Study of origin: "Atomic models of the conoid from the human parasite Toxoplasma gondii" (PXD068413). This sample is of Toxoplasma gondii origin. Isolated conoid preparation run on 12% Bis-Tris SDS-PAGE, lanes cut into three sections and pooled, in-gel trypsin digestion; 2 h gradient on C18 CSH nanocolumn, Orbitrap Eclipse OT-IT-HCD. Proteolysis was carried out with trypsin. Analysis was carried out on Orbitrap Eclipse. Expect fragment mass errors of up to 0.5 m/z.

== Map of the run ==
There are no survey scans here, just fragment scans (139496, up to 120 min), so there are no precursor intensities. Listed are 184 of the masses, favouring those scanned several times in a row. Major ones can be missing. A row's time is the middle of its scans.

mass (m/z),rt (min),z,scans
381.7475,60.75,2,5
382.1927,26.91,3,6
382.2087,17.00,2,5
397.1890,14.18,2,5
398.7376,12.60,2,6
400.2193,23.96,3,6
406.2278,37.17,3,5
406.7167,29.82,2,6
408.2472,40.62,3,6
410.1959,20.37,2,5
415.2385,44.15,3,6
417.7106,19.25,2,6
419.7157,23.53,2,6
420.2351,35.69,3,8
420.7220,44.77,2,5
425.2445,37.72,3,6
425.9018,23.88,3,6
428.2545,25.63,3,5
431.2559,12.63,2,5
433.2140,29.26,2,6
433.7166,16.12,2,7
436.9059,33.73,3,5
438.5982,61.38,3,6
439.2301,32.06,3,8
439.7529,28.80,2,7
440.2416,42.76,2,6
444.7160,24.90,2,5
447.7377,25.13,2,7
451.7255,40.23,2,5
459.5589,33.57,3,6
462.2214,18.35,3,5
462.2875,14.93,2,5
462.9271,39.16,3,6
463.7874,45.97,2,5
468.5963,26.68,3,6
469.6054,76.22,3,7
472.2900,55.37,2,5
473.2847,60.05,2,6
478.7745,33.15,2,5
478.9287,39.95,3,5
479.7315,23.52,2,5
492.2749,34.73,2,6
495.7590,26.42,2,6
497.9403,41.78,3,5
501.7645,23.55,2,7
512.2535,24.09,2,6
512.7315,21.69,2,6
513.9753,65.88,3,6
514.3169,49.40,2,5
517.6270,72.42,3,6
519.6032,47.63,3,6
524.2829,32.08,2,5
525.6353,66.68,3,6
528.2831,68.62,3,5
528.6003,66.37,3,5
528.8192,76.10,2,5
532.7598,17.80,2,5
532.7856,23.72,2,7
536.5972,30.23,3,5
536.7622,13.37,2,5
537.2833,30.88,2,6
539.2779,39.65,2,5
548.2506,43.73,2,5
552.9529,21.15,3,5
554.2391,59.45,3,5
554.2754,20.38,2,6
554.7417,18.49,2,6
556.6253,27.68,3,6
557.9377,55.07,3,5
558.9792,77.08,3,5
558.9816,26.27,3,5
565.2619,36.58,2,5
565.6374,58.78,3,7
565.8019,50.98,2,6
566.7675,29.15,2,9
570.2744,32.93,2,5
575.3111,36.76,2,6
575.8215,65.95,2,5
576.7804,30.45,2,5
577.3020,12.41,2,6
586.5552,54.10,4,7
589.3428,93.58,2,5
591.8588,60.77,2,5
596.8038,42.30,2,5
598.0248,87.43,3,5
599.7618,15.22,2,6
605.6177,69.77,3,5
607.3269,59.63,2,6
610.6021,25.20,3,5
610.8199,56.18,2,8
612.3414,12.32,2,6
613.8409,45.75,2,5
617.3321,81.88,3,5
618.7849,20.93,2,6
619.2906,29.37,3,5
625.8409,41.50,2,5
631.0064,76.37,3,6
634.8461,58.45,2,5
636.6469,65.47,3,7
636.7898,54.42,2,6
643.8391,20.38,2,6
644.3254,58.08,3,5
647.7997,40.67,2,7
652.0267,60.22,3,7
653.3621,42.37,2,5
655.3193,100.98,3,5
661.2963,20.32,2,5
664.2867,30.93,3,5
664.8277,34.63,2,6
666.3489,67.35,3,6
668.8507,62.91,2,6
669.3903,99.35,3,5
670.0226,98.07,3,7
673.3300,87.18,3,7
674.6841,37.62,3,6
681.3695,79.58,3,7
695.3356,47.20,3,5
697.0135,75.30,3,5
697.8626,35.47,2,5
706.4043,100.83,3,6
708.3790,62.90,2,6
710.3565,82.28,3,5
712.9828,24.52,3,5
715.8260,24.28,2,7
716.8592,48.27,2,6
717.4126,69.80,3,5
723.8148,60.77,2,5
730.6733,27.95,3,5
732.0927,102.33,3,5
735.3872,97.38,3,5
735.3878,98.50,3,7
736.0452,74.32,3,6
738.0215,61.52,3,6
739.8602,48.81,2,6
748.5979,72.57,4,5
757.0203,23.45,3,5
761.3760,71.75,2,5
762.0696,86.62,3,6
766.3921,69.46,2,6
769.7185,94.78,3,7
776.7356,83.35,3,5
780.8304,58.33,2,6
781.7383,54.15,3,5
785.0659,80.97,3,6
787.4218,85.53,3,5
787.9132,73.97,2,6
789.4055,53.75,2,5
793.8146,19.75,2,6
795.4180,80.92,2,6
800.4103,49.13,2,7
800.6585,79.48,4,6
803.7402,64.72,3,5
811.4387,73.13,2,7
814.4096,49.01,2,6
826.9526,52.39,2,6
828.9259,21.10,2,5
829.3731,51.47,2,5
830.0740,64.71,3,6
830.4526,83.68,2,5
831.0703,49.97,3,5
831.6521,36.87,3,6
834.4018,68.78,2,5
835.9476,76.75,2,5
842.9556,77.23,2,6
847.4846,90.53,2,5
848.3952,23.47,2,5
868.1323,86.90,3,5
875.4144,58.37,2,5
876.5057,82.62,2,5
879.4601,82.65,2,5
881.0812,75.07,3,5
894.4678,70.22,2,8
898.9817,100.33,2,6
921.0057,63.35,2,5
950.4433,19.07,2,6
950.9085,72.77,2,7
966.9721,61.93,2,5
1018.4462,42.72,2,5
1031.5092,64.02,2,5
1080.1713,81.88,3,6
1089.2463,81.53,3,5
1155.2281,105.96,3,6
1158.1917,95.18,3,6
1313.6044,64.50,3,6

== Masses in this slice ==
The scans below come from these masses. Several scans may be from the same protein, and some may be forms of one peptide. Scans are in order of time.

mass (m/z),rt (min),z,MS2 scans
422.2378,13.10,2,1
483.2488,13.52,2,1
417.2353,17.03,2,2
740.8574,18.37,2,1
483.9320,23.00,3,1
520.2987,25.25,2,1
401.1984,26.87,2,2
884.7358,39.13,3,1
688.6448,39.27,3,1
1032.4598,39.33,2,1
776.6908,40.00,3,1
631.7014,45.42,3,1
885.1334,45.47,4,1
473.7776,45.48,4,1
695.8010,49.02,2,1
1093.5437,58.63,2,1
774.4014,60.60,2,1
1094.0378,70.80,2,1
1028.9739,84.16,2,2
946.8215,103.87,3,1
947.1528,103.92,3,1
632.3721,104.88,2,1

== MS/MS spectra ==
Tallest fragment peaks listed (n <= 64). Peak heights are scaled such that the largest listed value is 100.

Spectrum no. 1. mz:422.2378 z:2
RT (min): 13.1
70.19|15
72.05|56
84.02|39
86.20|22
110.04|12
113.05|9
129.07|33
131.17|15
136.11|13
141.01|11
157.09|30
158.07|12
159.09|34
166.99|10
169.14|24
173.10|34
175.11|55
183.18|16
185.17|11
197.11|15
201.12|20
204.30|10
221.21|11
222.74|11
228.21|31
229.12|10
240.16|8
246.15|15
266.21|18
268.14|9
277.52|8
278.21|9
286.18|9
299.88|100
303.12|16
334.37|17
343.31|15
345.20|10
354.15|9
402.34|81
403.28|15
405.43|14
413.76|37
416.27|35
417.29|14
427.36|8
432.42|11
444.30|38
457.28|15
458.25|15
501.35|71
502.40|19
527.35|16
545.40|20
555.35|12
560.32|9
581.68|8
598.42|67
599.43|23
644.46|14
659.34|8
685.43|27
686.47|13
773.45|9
Proposed peptide: ASSPVVQR
Confidence in the match: secure, 98%
Matched peaks: 175.11 y1; 303.12 y2; 402.34 y3; 501.35 y4; 598.42 y5; 299.88 y5++; 685.43 y6; 159.09 b2; 246.15 b3; 157.09 y1-H2O; 286.18 y2-NH3; 141.01 b2-H2O; 228.21 b3-H2O; 131.17 a2; 343.31 y6++ or b4; 70.19 immonium P; 72.05 immonium V; 403.28 y3 iso1; 502.40 y4 iso1; 599.43 y5 iso1; 686.47 y6 iso1

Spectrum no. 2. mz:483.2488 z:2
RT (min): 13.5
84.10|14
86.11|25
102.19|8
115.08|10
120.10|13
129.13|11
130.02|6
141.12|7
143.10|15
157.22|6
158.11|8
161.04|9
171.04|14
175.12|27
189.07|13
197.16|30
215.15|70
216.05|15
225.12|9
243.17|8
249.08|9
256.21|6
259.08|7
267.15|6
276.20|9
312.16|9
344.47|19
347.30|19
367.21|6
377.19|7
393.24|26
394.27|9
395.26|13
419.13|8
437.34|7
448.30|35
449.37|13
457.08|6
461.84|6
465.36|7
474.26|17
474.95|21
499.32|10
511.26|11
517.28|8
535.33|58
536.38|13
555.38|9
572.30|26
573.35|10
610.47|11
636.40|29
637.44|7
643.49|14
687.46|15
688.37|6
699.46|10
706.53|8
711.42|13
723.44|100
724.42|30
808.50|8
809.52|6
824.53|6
Proposed peptide: ELSTSTATR
Confidence in the match: secure, 99%
Matched peaks: 175.12 y1; 276.20 y2; 347.30 y3; 448.30 y4; 535.33 y5; 636.40 y6; 723.44 y7; 243.17 b2; 157.22 y1-H2O; 158.11 y1-NH3; 517.28 y5-H2O; 706.53 y7-NH3; 312.16 b3-H2O; 102.19 a1; 215.15 a2; 474.26 precursor-H2O++; 86.11 immonium L/I; 449.37 y4 iso1; 536.38 y5 iso1; 637.44 y6 iso1; 724.42 y7 iso1

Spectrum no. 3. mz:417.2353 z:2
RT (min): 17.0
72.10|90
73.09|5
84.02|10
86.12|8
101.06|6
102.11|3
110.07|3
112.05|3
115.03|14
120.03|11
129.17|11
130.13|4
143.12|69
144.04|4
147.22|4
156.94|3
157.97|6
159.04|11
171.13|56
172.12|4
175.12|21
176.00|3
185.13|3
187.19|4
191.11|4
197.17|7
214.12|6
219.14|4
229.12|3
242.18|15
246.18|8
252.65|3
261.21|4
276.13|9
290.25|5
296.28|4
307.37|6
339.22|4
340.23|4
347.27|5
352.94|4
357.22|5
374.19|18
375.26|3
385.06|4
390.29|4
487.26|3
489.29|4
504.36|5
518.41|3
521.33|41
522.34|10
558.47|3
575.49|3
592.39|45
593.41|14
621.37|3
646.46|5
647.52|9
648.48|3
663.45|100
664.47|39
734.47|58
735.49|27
Proposed peptide: VAAAFQAR
Confidence in the match: secure, 99%
Matched peaks: 175.12 y1; 246.18 y2; 374.19 y3; 521.33 y4; 261.21 y4++; 592.39 y5; 663.45 y6; 734.47 y7; 171.13 b2; 242.18 b3; 229.12 y2-NH3; 357.22 y3-NH3; 504.36 y4-NH3; 143.12 a2; 214.12 a3; 120.03 immonium F; 375.26 y3 iso1; 522.34 y4 iso1; 593.41 y5 iso1; 664.47 y6 iso1; 735.49 y7 iso1

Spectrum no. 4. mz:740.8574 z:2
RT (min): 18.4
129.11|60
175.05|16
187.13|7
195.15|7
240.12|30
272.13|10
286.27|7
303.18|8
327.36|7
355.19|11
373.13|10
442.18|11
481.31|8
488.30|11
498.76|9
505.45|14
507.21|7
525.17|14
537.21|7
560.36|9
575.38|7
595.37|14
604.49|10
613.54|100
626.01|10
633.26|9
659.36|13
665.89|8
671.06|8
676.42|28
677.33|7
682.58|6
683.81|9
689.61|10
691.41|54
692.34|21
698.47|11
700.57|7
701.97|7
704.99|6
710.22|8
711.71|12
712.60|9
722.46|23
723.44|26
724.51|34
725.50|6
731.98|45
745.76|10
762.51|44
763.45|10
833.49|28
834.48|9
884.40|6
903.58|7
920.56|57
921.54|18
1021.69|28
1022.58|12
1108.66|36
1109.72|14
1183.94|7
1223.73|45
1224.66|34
Proposed peptide: EKDSTSAASVGC(cam)LR
Confidence in the match: secure, 99%
Matched peaks: 505.45 y4; 604.49 y5; 691.41 y6; 762.51 y7; 833.49 y8; 920.56 y9; 1021.69 y10; 1108.66 y11; 1223.73 y12; 676.42 y13++; 373.13 b3; 488.30 y4-NH3; 903.58 y9-NH3; 355.19 b3-H2O; 731.98 precursor-H2O++; 692.34 y6 iso1; 763.45 y7 iso1; 834.48 y8 iso1; 921.54 y9 iso1; 1022.58 y10 iso1; 1109.72 y11 iso1; 1224.66 y12 iso1

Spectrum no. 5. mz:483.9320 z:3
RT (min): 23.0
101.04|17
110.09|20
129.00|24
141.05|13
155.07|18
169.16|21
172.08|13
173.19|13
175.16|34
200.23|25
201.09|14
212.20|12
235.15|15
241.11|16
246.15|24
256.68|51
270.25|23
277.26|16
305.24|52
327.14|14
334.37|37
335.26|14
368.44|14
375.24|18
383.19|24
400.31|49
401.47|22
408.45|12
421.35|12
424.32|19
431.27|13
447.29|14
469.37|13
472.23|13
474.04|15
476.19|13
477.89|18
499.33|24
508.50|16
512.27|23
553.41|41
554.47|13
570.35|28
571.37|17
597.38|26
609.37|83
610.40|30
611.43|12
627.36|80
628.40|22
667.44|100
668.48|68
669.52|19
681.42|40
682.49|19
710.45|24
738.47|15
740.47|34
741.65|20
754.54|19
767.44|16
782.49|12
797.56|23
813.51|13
Proposed peptide: IRDLEITPHEAR
Confidence in the match: secure, 99%
Matched peaks: 175.16 y1; 246.15 y2; 375.24 y3; 512.27 y4; 256.68 y4++; 609.37 y5; 710.45 y6; 270.25 b2; 627.36 b5; 740.47 b6; 421.35 b7++; 110.09 immonium H; 628.40 b5 iso1; 741.65 b6 iso1

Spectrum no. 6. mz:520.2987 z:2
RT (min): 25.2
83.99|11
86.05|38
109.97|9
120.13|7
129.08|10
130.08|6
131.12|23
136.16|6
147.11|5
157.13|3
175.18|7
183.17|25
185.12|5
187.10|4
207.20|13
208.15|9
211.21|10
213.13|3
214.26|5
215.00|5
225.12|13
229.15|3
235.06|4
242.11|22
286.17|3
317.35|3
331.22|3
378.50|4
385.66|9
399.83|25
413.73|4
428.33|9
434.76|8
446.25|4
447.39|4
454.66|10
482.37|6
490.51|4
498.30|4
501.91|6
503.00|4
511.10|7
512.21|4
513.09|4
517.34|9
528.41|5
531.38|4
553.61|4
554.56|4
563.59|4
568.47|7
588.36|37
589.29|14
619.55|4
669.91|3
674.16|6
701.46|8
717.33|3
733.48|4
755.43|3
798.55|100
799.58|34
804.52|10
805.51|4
Proposed peptide: LQPIAAEAAR
Confidence in the match: secure, 99%
Matched peaks: 175.18 y1; 317.35 y3; 446.25 y4; 517.34 y5; 588.36 y6; 701.46 y7; 798.55 y8; 399.83 y8++; 242.11 b2; 157.13 y1-H2O; 229.15 y2-NH3; 428.33 y4-H2O; 225.12 b2-NH3; 214.26 a2; 589.29 y6 iso1; 799.58 y8 iso1

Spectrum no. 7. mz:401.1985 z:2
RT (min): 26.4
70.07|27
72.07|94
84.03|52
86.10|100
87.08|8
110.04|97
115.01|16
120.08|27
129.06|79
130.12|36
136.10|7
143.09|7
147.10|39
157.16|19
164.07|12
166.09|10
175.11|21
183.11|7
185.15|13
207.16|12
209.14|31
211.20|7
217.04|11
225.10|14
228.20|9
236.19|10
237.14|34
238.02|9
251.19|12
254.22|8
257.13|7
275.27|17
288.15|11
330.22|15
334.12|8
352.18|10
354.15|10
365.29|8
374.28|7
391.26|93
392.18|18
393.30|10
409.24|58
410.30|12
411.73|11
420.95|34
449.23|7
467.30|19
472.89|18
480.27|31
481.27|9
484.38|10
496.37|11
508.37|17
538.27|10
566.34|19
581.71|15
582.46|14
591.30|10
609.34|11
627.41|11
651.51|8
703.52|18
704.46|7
Proposed peptide: SSFASFR
Confidence in the match: probable, 90%
Matched peaks: 409.24 y3; 480.27 y4; 627.41 y5; 391.26 y3-H2O; 147.10 a2; 365.29 a4; 157.16 y1-H2O or b2-H2O; 175.11 b2 or y1; 609.34 y5-H2O or b6-H2O; 120.08 immonium F; 410.30 y3 iso1; 481.27 y4 iso1

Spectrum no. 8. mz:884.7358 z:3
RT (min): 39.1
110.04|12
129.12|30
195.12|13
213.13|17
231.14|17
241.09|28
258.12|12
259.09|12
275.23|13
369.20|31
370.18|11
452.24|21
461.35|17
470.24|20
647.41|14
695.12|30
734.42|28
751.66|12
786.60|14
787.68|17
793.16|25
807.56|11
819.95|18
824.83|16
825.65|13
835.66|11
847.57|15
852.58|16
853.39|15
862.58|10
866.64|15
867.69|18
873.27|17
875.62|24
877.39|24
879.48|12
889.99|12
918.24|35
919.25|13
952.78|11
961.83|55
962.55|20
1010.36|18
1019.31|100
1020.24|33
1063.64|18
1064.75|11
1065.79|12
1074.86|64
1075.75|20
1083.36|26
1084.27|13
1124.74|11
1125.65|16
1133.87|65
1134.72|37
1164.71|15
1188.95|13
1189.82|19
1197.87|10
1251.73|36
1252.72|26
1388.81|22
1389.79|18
Proposed peptide: EEQTQDSGEFLHSTSELSGEGEKK
Confidence in the match: secure, 99%
Matched peaks: 275.23 y2; 461.35 y4; 647.41 y6; 734.42 y7; 847.57 y8; 1063.64 y10; 1164.71 y11; 1251.73 y12; 1388.81 y13; 695.12 y13++; 751.66 y14++; 918.24 y17++; 961.83 y18++; 1019.31 y19++; 1083.36 y20++; 1133.87 y21++; 1197.87 y22++; 259.09 b2; 875.62 b8; 1189.82 b22++; 241.09 b2-H2O; 369.20 b3-H2O; 470.24 b4-H2O; 786.60 b14-H2O++; 231.14 a2 or y4++; 110.04 immonium H; 1064.75 y10 iso1; 1252.72 y12 iso1; 1389.79 y13 iso1

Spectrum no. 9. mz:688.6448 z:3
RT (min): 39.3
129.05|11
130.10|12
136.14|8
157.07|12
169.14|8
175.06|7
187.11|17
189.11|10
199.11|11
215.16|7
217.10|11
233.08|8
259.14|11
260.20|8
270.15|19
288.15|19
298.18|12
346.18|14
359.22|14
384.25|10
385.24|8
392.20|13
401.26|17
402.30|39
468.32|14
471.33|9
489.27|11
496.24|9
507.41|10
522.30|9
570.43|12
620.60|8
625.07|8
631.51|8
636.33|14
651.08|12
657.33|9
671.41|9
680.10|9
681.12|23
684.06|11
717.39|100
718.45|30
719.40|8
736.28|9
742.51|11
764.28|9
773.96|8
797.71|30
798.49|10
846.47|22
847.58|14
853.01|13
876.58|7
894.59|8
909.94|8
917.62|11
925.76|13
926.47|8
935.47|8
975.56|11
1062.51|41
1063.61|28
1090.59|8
Proposed peptide: GGVEQSEEIEELKGDC(cam)ER
Confidence in the match: probable, 90%
Matched peaks: 175.06 y1; 636.33 y5; 764.28 y6; 625.07 y10++; 797.71 y13++; 925.76 y15++; 975.56 y16++; 471.33 b5; 157.07 y1-H2O; 651.08 b12++ or y16+++

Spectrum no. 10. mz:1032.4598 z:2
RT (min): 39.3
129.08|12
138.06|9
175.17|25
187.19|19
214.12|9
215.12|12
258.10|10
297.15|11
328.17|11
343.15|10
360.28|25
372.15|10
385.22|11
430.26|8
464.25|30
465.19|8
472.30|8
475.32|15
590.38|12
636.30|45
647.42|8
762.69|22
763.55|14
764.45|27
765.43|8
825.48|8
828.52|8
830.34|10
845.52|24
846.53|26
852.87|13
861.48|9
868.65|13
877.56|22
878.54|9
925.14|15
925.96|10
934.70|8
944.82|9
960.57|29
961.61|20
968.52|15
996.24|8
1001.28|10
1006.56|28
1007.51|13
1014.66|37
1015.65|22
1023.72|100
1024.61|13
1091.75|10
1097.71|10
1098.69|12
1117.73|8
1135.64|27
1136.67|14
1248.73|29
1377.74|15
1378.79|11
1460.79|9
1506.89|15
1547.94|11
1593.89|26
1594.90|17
Same neutral mass as scan 9, at another charge and at about the same time. Shared peaks include that scan's y1, y5 and y6.
Proposed peptide: GGVEQSEEIEELKGDC(cam)ER
Confidence in the match: secure, 99%
Matched peaks: 175.17 y1; 464.25 y3; 636.30 y5; 764.45 y6; 877.56 y7; 1006.56 y8; 1135.64 y9; 1248.73 y10; 1377.74 y11; 1506.89 y12; 1593.89 y13; 861.48 y14++; 214.12 b3; 343.15 b4; 1023.72 precursor-H2O++; 465.19 y3 iso1; 765.43 y6 iso1; 878.54 y7 iso1; 1007.51 y8 iso1; 1136.67 y9 iso1; 1378.79 y11 iso1; 1594.90 y13 iso1

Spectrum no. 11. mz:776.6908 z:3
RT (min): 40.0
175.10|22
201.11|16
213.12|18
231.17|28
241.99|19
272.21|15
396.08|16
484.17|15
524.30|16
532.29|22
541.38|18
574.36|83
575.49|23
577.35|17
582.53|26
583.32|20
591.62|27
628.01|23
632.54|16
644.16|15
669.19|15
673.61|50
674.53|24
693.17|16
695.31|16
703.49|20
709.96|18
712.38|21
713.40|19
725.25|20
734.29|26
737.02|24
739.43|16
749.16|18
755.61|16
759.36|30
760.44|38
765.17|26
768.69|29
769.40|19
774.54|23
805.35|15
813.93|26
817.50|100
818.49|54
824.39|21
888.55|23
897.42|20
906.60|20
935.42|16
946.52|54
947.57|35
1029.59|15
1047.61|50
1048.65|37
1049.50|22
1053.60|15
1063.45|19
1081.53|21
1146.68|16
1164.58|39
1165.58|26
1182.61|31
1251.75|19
Proposed peptide: EELGHEEQETVTEGSVGNVER
Confidence in the match: secure, 99%
Matched peaks: 175.10 y1; 574.36 y5; 673.61 y6; 760.44 y7; 817.50 y8; 946.52 y9; 1047.61 y10; 524.30 y10++; 1146.68 y11; 695.31 b6; 824.39 b7; 1081.53 b9; 541.38 b9++; 1182.61 b10; 906.60 b17++; 1029.59 y10-H2O; 935.42 b8-NH3; 1063.45 b9-H2O; 1164.58 b10-H2O; 632.54 b11-H2O++; 897.42 b17-H2O++; 231.17 a2; 575.49 y5 iso1; 674.53 y6 iso1; 818.49 y8 iso1; 947.57 y9 iso1; 1048.65 y10 iso1; 1165.58 b10-H2O iso1

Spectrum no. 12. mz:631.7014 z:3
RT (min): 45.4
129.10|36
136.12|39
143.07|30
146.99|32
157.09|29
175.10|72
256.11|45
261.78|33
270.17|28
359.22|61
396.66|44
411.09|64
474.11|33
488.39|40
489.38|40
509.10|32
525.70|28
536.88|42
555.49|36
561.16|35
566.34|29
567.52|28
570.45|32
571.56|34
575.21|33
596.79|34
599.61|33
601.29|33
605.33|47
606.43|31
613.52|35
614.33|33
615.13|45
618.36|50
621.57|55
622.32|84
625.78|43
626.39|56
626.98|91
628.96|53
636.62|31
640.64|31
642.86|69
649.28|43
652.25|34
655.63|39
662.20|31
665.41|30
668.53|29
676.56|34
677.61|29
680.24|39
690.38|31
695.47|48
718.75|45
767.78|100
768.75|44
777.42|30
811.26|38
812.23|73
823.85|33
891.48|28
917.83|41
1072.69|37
Proposed peptide: RLPLSPRPPPPPLDSPR isolated at M+1
Confidence in the match: secure, 99%
Matched peaks: 175.10 y1; 359.22 y3; 474.11 y4; 488.39 y9++; 1072.69 y10; 536.88 y10++; 615.13 y11++; 812.23 y15++; 270.17 b2; 605.33 b11++; 767.78 b14++; 811.26 b15++; 157.09 y1-H2O; 129.10 a1

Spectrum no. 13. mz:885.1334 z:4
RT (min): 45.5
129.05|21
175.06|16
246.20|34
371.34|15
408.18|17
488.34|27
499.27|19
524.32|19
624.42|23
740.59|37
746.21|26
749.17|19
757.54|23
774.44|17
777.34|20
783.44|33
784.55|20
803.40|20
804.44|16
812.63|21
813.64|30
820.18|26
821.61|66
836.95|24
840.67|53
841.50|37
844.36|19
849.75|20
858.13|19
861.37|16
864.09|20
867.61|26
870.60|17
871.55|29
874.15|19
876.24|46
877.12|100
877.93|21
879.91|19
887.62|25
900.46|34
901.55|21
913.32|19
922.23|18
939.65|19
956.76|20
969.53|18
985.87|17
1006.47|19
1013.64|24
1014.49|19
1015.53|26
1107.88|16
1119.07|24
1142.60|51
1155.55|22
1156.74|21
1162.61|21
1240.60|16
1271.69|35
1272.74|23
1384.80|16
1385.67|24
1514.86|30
Proposed peptide: EPAQIDDKPEEEKEEEDQGDADAEGC(cam)VSVYR
Confidence in the match: probable, 90%
Matched peaks: 175.06 y1; 524.32 y4; 783.44 y6; 840.67 y7; 969.53 y8; 1155.55 y10; 821.61 y15++; 820.18 b14++; 900.46 b24+++; 408.18 b4-H2O; 1240.60 b22-H2O++; 784.55 y6 iso1; 841.50 y7 iso1

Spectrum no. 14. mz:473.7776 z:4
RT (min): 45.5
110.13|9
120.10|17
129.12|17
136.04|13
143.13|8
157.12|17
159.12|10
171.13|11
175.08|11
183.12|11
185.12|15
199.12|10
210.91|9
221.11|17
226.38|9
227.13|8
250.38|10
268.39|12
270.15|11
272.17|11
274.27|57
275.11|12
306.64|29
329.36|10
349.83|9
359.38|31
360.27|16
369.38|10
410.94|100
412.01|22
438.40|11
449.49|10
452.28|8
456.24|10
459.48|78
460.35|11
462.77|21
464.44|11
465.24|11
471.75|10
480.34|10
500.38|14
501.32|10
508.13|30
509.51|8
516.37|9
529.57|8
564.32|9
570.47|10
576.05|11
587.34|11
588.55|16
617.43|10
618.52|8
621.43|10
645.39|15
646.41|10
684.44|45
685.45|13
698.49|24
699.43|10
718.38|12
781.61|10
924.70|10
Proposed peptide: RLPLSPRPPPPPLDSPR
Confidence in the match: secure, 98%
Matched peaks: 175.08 y1; 272.17 y2; 359.38 y3; 587.34 y5; 684.44 y6; 781.61 y7; 509.51 y14+++; 270.15 b2; 480.34 b4; 410.94 b7++; 459.48 b8++; 508.13 b9++; 157.12 y1-H2O; 456.24 y4-H2O; 129.12 a1; 452.28 a4; 685.45 y6 iso1

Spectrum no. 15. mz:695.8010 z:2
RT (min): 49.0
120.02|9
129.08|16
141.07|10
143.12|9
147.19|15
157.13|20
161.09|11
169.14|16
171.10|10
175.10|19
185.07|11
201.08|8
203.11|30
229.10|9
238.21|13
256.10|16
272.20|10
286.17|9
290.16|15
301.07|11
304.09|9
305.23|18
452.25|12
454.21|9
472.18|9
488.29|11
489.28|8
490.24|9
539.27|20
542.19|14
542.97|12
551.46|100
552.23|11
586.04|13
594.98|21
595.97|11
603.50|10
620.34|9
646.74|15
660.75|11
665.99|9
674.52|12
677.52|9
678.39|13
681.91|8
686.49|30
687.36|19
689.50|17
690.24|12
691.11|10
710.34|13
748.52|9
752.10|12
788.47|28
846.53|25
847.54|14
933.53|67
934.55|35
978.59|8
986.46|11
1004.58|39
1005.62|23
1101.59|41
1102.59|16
Proposed peptide: SDSPASC(cam)FSFSAK
Confidence in the match: secure, 99%
Matched peaks: 147.19 y1; 305.23 y3; 452.25 y4; 539.27 y5; 686.49 y6; 846.53 y7; 933.53 y8; 1004.58 y9; 1101.59 y10; 551.46 y10++; 594.98 y11++; 203.11 b2; 290.16 b3; 185.07 b2-H2O; 272.20 b3-H2O; 175.10 a2; 120.02 immonium F; 847.54 y7 iso1; 934.55 y8 iso1; 1005.62 y9 iso1; 1102.59 y10 iso1

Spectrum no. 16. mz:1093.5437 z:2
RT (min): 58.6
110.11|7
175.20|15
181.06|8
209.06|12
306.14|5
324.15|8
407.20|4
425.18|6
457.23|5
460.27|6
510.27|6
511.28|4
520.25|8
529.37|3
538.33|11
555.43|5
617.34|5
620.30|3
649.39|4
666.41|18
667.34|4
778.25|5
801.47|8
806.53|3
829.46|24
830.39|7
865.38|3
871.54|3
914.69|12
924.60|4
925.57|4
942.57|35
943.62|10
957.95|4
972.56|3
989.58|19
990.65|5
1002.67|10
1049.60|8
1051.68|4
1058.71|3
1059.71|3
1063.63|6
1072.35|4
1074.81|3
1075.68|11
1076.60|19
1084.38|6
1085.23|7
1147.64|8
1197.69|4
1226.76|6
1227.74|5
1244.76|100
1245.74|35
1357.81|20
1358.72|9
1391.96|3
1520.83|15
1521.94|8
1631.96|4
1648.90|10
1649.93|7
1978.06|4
Proposed peptide: HADTLQYLPASPGVSGVC(cam)ASR
Confidence in the match: probable, 90%
Matched peaks: 175.20 y1; 989.58 y10; 1076.60 y11; 1147.64 y12; 1244.76 y13; 1357.81 y14; 1520.83 y15; 1648.90 y16; 1978.06 y19; 209.06 b2; 324.15 b3; 425.18 b4; 538.33 b5; 666.41 b6; 829.46 b7; 942.57 b8; 1197.69 b11; 972.56 y10-NH3; 1058.71 y11-H2O; 1226.76 y13-H2O; 1631.96 y16-NH3; 306.14 b3-H2O; 407.20 b4-H2O; 520.25 b5-H2O; 924.60 b8-H2O; 925.57 b8-NH3; 181.06 a2; 510.27 a5; 801.47 a7; 914.69 a8; 667.34 b6 iso1; 830.39 b7 iso1; 943.62 b8 iso1; 990.65 y10 iso1; 1245.74 y13 iso1; 1358.72 y14 iso1; 1521.94 y15 iso1; 1649.93 y16 iso1

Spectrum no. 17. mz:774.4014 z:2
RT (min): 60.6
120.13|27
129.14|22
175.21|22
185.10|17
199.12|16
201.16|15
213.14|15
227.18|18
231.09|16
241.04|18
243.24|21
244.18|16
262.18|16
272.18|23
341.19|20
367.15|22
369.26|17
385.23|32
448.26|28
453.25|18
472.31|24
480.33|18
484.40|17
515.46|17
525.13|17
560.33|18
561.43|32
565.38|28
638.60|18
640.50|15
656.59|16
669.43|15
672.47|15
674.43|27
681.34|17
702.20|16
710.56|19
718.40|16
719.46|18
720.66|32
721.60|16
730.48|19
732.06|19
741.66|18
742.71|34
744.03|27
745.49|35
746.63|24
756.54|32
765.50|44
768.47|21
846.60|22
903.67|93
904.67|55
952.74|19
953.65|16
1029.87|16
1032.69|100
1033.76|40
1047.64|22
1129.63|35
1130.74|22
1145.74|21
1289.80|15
Proposed peptide: EEGSLEGTAIISVSR
Confidence in the match: secure, 99%
Matched peaks: 175.21 y1; 262.18 y2; 448.26 y4; 561.43 y5; 674.43 y6; 745.49 y7; 846.60 y8; 903.67 y9; 1032.69 y10; 1145.74 y11; 1289.80 y13; 385.23 b4-H2O; 231.09 a2; 765.50 precursor-H2O++; 904.67 y9 iso1; 1033.76 y10 iso1

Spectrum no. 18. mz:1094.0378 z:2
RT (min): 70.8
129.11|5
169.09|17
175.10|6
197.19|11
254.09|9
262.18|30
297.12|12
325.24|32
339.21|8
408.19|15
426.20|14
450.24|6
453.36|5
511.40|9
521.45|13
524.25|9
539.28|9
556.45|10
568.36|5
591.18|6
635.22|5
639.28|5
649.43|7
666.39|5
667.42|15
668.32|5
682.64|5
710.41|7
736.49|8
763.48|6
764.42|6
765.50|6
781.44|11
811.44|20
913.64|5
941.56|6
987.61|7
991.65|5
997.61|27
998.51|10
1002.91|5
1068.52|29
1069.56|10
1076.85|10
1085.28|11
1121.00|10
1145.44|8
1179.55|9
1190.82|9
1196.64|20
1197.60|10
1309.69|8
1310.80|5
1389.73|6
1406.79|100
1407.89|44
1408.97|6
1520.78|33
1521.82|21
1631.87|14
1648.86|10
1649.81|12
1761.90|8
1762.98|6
Proposed peptide: PVGATLQNPLQAGETGEFDSR
Confidence in the match: probable, 90%
Matched peaks: 175.10 y1; 262.18 y2; 524.25 y4; 710.41 y6; 811.44 y7; 997.61 y9; 1068.52 y10; 1196.64 y11; 1309.69 y12; 1406.79 y13; 1520.78 y14; 1648.86 y15; 1761.90 y16; 197.19 b2; 254.09 b3; 325.24 b4; 426.20 b5; 539.28 b6; 667.42 b7; 781.44 b8; 991.65 b10; 1190.82 b12; 635.22 y5-H2O; 1179.55 y11-NH3; 1389.73 y13-NH3; 1631.87 y15-NH3; 408.19 b5-H2O; 521.45 b6-H2O; 649.43 b7-H2O; 763.48 b8-H2O; 169.09 a2; 297.12 a4; 511.40 a6; 1085.28 precursor-H2O++; 668.32 b7 iso1; 998.51 y9 iso1; 1069.56 y10 iso1; 1197.60 y11 iso1; 1310.80 y12 iso1; 1407.89 y13 iso1; 1521.82 y14 iso1; 1649.81 y15 iso1; 1762.98 y16 iso1

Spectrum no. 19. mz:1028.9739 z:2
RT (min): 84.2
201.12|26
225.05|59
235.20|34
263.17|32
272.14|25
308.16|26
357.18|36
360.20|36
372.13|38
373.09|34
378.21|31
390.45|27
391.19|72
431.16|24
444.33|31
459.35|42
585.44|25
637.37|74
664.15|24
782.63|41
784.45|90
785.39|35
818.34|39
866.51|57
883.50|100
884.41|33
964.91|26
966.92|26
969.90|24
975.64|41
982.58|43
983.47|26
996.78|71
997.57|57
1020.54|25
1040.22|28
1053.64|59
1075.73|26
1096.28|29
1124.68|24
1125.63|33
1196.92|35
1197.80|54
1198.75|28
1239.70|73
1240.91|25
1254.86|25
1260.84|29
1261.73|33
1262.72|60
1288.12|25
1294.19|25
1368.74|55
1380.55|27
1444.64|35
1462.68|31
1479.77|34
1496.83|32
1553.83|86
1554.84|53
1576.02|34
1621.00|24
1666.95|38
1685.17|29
Proposed peptide: DFQLGQEDAAVVFSC(cam)ASGR
Confidence in the match: secure, 99%
Matched peaks: 390.45 y4; 637.37 y6; 784.45 y7; 883.50 y8; 982.58 y9; 1053.64 y10; 1124.68 y11; 1239.70 y12; 1368.74 y13; 1496.83 y14; 1553.83 y15; 1666.95 y16; 263.17 b2; 391.19 b3; 818.34 b7; 1075.73 b10; 235.20 a2; 785.39 y7 iso1; 884.41 y8 iso1; 983.47 y9 iso1; 1554.84 y15 iso1

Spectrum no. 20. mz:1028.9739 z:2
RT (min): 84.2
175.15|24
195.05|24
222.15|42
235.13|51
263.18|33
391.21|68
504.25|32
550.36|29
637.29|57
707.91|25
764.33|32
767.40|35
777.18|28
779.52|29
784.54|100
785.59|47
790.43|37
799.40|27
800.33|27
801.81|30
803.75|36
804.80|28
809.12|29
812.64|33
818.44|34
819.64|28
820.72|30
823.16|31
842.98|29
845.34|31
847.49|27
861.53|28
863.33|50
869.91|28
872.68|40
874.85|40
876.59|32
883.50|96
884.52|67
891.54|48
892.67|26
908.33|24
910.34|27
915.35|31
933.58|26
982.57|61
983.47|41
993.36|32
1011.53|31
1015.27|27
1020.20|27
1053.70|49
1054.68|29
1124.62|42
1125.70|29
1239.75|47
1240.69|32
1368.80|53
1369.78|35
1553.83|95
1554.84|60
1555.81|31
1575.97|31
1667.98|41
The same precursor as scan 19 and at about the same time. Shared peaks include scan 19's y7, y8, y9, y10, y11, y12, y13 and y15.
Proposed peptide: DFQLGQEDAAVVFSC(cam)ASGR
Confidence in the match: secure, 99%
Matched peaks: 175.15 y1; 550.36 y5; 637.29 y6; 784.54 y7; 883.50 y8; 982.57 y9; 1053.70 y10; 1124.62 y11; 1239.75 y12; 1368.80 y13; 1553.83 y15; 263.18 b2; 391.21 b3; 504.25 b4; 818.44 b7; 933.58 b8; 1667.98 b15; 800.33 b7-H2O; 235.13 a2; 1020.20 precursor-H2O++; 785.59 y7 iso1; 884.52 y8 iso1; 983.47 y9 iso1; 1054.68 y10 iso1; 1125.70 y11 iso1; 1240.69 y12 iso1; 1369.78 y13 iso1; 1554.84 y15 iso1

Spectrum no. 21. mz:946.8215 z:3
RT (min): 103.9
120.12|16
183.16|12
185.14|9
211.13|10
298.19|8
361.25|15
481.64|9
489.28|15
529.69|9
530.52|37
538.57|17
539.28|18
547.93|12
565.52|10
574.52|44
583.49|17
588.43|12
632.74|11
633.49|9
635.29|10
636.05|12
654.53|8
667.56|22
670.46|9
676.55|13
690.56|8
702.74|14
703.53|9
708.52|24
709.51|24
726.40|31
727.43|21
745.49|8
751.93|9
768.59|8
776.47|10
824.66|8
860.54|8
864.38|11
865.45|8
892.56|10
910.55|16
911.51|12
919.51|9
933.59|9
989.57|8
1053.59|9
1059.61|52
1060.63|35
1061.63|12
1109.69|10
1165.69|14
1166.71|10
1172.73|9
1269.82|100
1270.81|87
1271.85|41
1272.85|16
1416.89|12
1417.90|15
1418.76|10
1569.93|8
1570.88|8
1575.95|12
Proposed peptide: DATHSTLPSPSAVSAFPLPNFLVGAGER
Confidence in the match: secure, 99%
Matched peaks: 361.25 y3; 489.28 y5; 588.43 y6; 1059.61 y10; 530.52 y10++; 1172.73 y11; 1269.82 y12; 1416.89 y13; 726.40 b7; 910.55 b9; 547.93 b11++; 1165.69 b12; 583.49 b12++; 676.55 b14++; 1569.93 b16; 892.56 b9-H2O; 989.57 b10-H2O; 574.52 b12-H2O++; 667.56 b14-H2O++; 776.47 b16-H2O++; 120.12 immonium F; 1060.63 y10 iso1; 1166.71 b12 iso1; 1270.81 y12 iso1; 1570.88 b16 iso1

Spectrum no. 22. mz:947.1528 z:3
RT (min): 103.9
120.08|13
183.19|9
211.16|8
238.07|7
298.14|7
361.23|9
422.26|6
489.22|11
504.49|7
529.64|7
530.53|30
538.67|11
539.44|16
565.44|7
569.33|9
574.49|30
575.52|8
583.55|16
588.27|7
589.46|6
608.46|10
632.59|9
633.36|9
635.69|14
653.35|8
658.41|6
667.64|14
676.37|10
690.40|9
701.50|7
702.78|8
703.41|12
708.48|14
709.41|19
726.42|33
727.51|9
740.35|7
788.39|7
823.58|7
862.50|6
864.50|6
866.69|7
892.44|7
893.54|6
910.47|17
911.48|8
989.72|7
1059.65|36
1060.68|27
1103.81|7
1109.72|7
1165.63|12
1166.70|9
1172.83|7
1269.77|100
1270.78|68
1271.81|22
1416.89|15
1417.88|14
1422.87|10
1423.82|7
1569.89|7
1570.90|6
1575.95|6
Proposed peptide: DATHSTLPSPSAVSAFPLPNFLVGAGER isolated at M+1
Confidence in the match: probable, 95%
Matched peaks: 361.23 y3; 489.22 y5; 588.27 y6; 701.50 y7; 1059.65 y10; 530.53 y10++; 1172.83 y11; 1269.77 y12; 635.69 y12++; 1416.89 y13; 726.42 b7; 823.58 b8; 910.47 b9; 504.49 b10++; 1165.63 b12; 583.55 b12++; 676.37 b14++; 1422.87 b15; 1569.89 b16; 708.48 b7-H2O; 892.44 b9-H2O; 574.49 b12-H2O++; 667.64 b14-H2O++; 120.08 immonium F; 727.51 b7 iso1; 911.48 b9 iso1; 1060.68 y10 iso1; 1166.70 b12 iso1; 1270.78 y12 iso1; 1417.88 y13 iso1; 1423.82 b15 iso1; 1570.90 b16 iso1

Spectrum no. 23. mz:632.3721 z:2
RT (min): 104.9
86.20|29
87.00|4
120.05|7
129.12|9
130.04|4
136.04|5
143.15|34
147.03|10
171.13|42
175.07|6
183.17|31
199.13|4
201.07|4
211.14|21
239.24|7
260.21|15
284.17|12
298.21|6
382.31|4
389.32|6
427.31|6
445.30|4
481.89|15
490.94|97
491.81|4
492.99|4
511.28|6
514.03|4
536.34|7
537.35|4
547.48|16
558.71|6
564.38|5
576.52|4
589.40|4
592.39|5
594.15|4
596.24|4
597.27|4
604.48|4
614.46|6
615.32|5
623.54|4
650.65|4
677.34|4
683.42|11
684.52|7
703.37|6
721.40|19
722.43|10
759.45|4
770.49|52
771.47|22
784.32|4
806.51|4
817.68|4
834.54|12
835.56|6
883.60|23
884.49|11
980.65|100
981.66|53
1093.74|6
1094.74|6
Proposed peptide: GILPLSFFEIK
Confidence in the match: secure, 99%
Matched peaks: 147.03 y1; 260.21 y2; 389.32 y3; 536.34 y4; 683.42 y5; 770.49 y6; 883.60 y7; 980.65 y8; 490.94 y8++; 1093.74 y9; 547.48 y9++; 171.13 b2; 284.17 b3; 129.12 y1-H2O; 481.89 y8-H2O++; 143.15 a2; 623.54 precursor-H2O++; 86.20 immonium L/I; 120.05 immonium F; 771.47 y6 iso1; 884.49 y7 iso1; 981.66 y8 iso1

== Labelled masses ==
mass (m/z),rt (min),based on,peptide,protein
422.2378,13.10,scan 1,ASSPVVQR,Uncharacterized protein (A0A7J6JX58)
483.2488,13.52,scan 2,ELSTSTATR,Uncharacterized protein (A0A7J6JX58)
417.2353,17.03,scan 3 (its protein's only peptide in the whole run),VAAAFQAR,Transmembrane protein (A0A125YNU8) (rests on one peptide)
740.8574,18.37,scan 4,EKDSTSAASVGC(cam)LR,Uncharacterized protein (A0A7J6JX58)
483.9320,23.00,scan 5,IRDLEITPHEAR,Uncharacterized protein (A0A7J6JX58)
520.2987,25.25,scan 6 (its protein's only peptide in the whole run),LQPIAAEAAR,Bromo domain-containing protein (S8F219) (rests on one peptide)
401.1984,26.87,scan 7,SSFASFR,Uncharacterized protein (A0A7J6JX58)
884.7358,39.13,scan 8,EEQTQDSGEFLHSTSELSGEGEKK,Uncharacterized protein (A0A7J6JX58)
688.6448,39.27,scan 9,GGVEQSEEIEELKGDC(cam)ER,Uncharacterized protein (A0A7J6JX58)
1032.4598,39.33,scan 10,GGVEQSEEIEELKGDC(cam)ER,Uncharacterized protein (A0A7J6JX58)
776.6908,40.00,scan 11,EELGHEEQETVTEGSVGNVER,Uncharacterized protein (A0A7J6JX58)
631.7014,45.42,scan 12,RLPLSPRPPPPPLDSPR isolated at M+1,Uncharacterized protein (A0A7J6JX58)
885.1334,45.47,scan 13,EPAQIDDKPEEEKEEEDQGDADAEGC(cam)VSVYR,Uncharacterized protein (A0A7J6JX58)
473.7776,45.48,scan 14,RLPLSPRPPPPPLDSPR,Uncharacterized protein (A0A7J6JX58)
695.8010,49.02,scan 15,SDSPASC(cam)FSFSAK,Uncharacterized protein (A0A7J6JX58)
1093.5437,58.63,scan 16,HADTLQYLPASPGVSGVC(cam)ASR,Uncharacterized protein (A0A7J6JX58)
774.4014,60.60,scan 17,EEGSLEGTAIISVSR,Uncharacterized protein (A0A7J6JX58)
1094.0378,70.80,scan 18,PVGATLQNPLQAGETGEFDSR,-
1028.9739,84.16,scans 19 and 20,DFQLGQEDAAVVFSC(cam)ASGR,Uncharacterized protein (A0A7J6JX58)
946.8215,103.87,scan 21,DATHSTLPSPSAVSAFPLPNFLVGAGER,Uncharacterized protein (A0A7J6JX58)
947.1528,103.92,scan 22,DATHSTLPSPSAVSAFPLPNFLVGAGER isolated at M+1,Uncharacterized protein (A0A7J6JX58)
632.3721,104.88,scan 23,GILPLSFFEIK,Uncharacterized protein (A0A7J6JX58)

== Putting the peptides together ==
- Scans 1, 2, 4, 5, 7, 8, 9, 10, 11, 12, 13, 14, 15, 16, 17, 19, 20, 21, 22 and 23: 16 peptides of Uncharacterized protein (TGRH88_050710, A0A7J6JX58). These scans cover residues 285-312, 1540-1560, 1568-1578, 1815-1832, 1840-1858, 1967-2010, 2102-2118, 2183-2197, 2201-2214, 2251-2257, 2270-2293, 2313-2320, 2372-2383, 2574-2582 and 2604-2624 of its 4497 residues.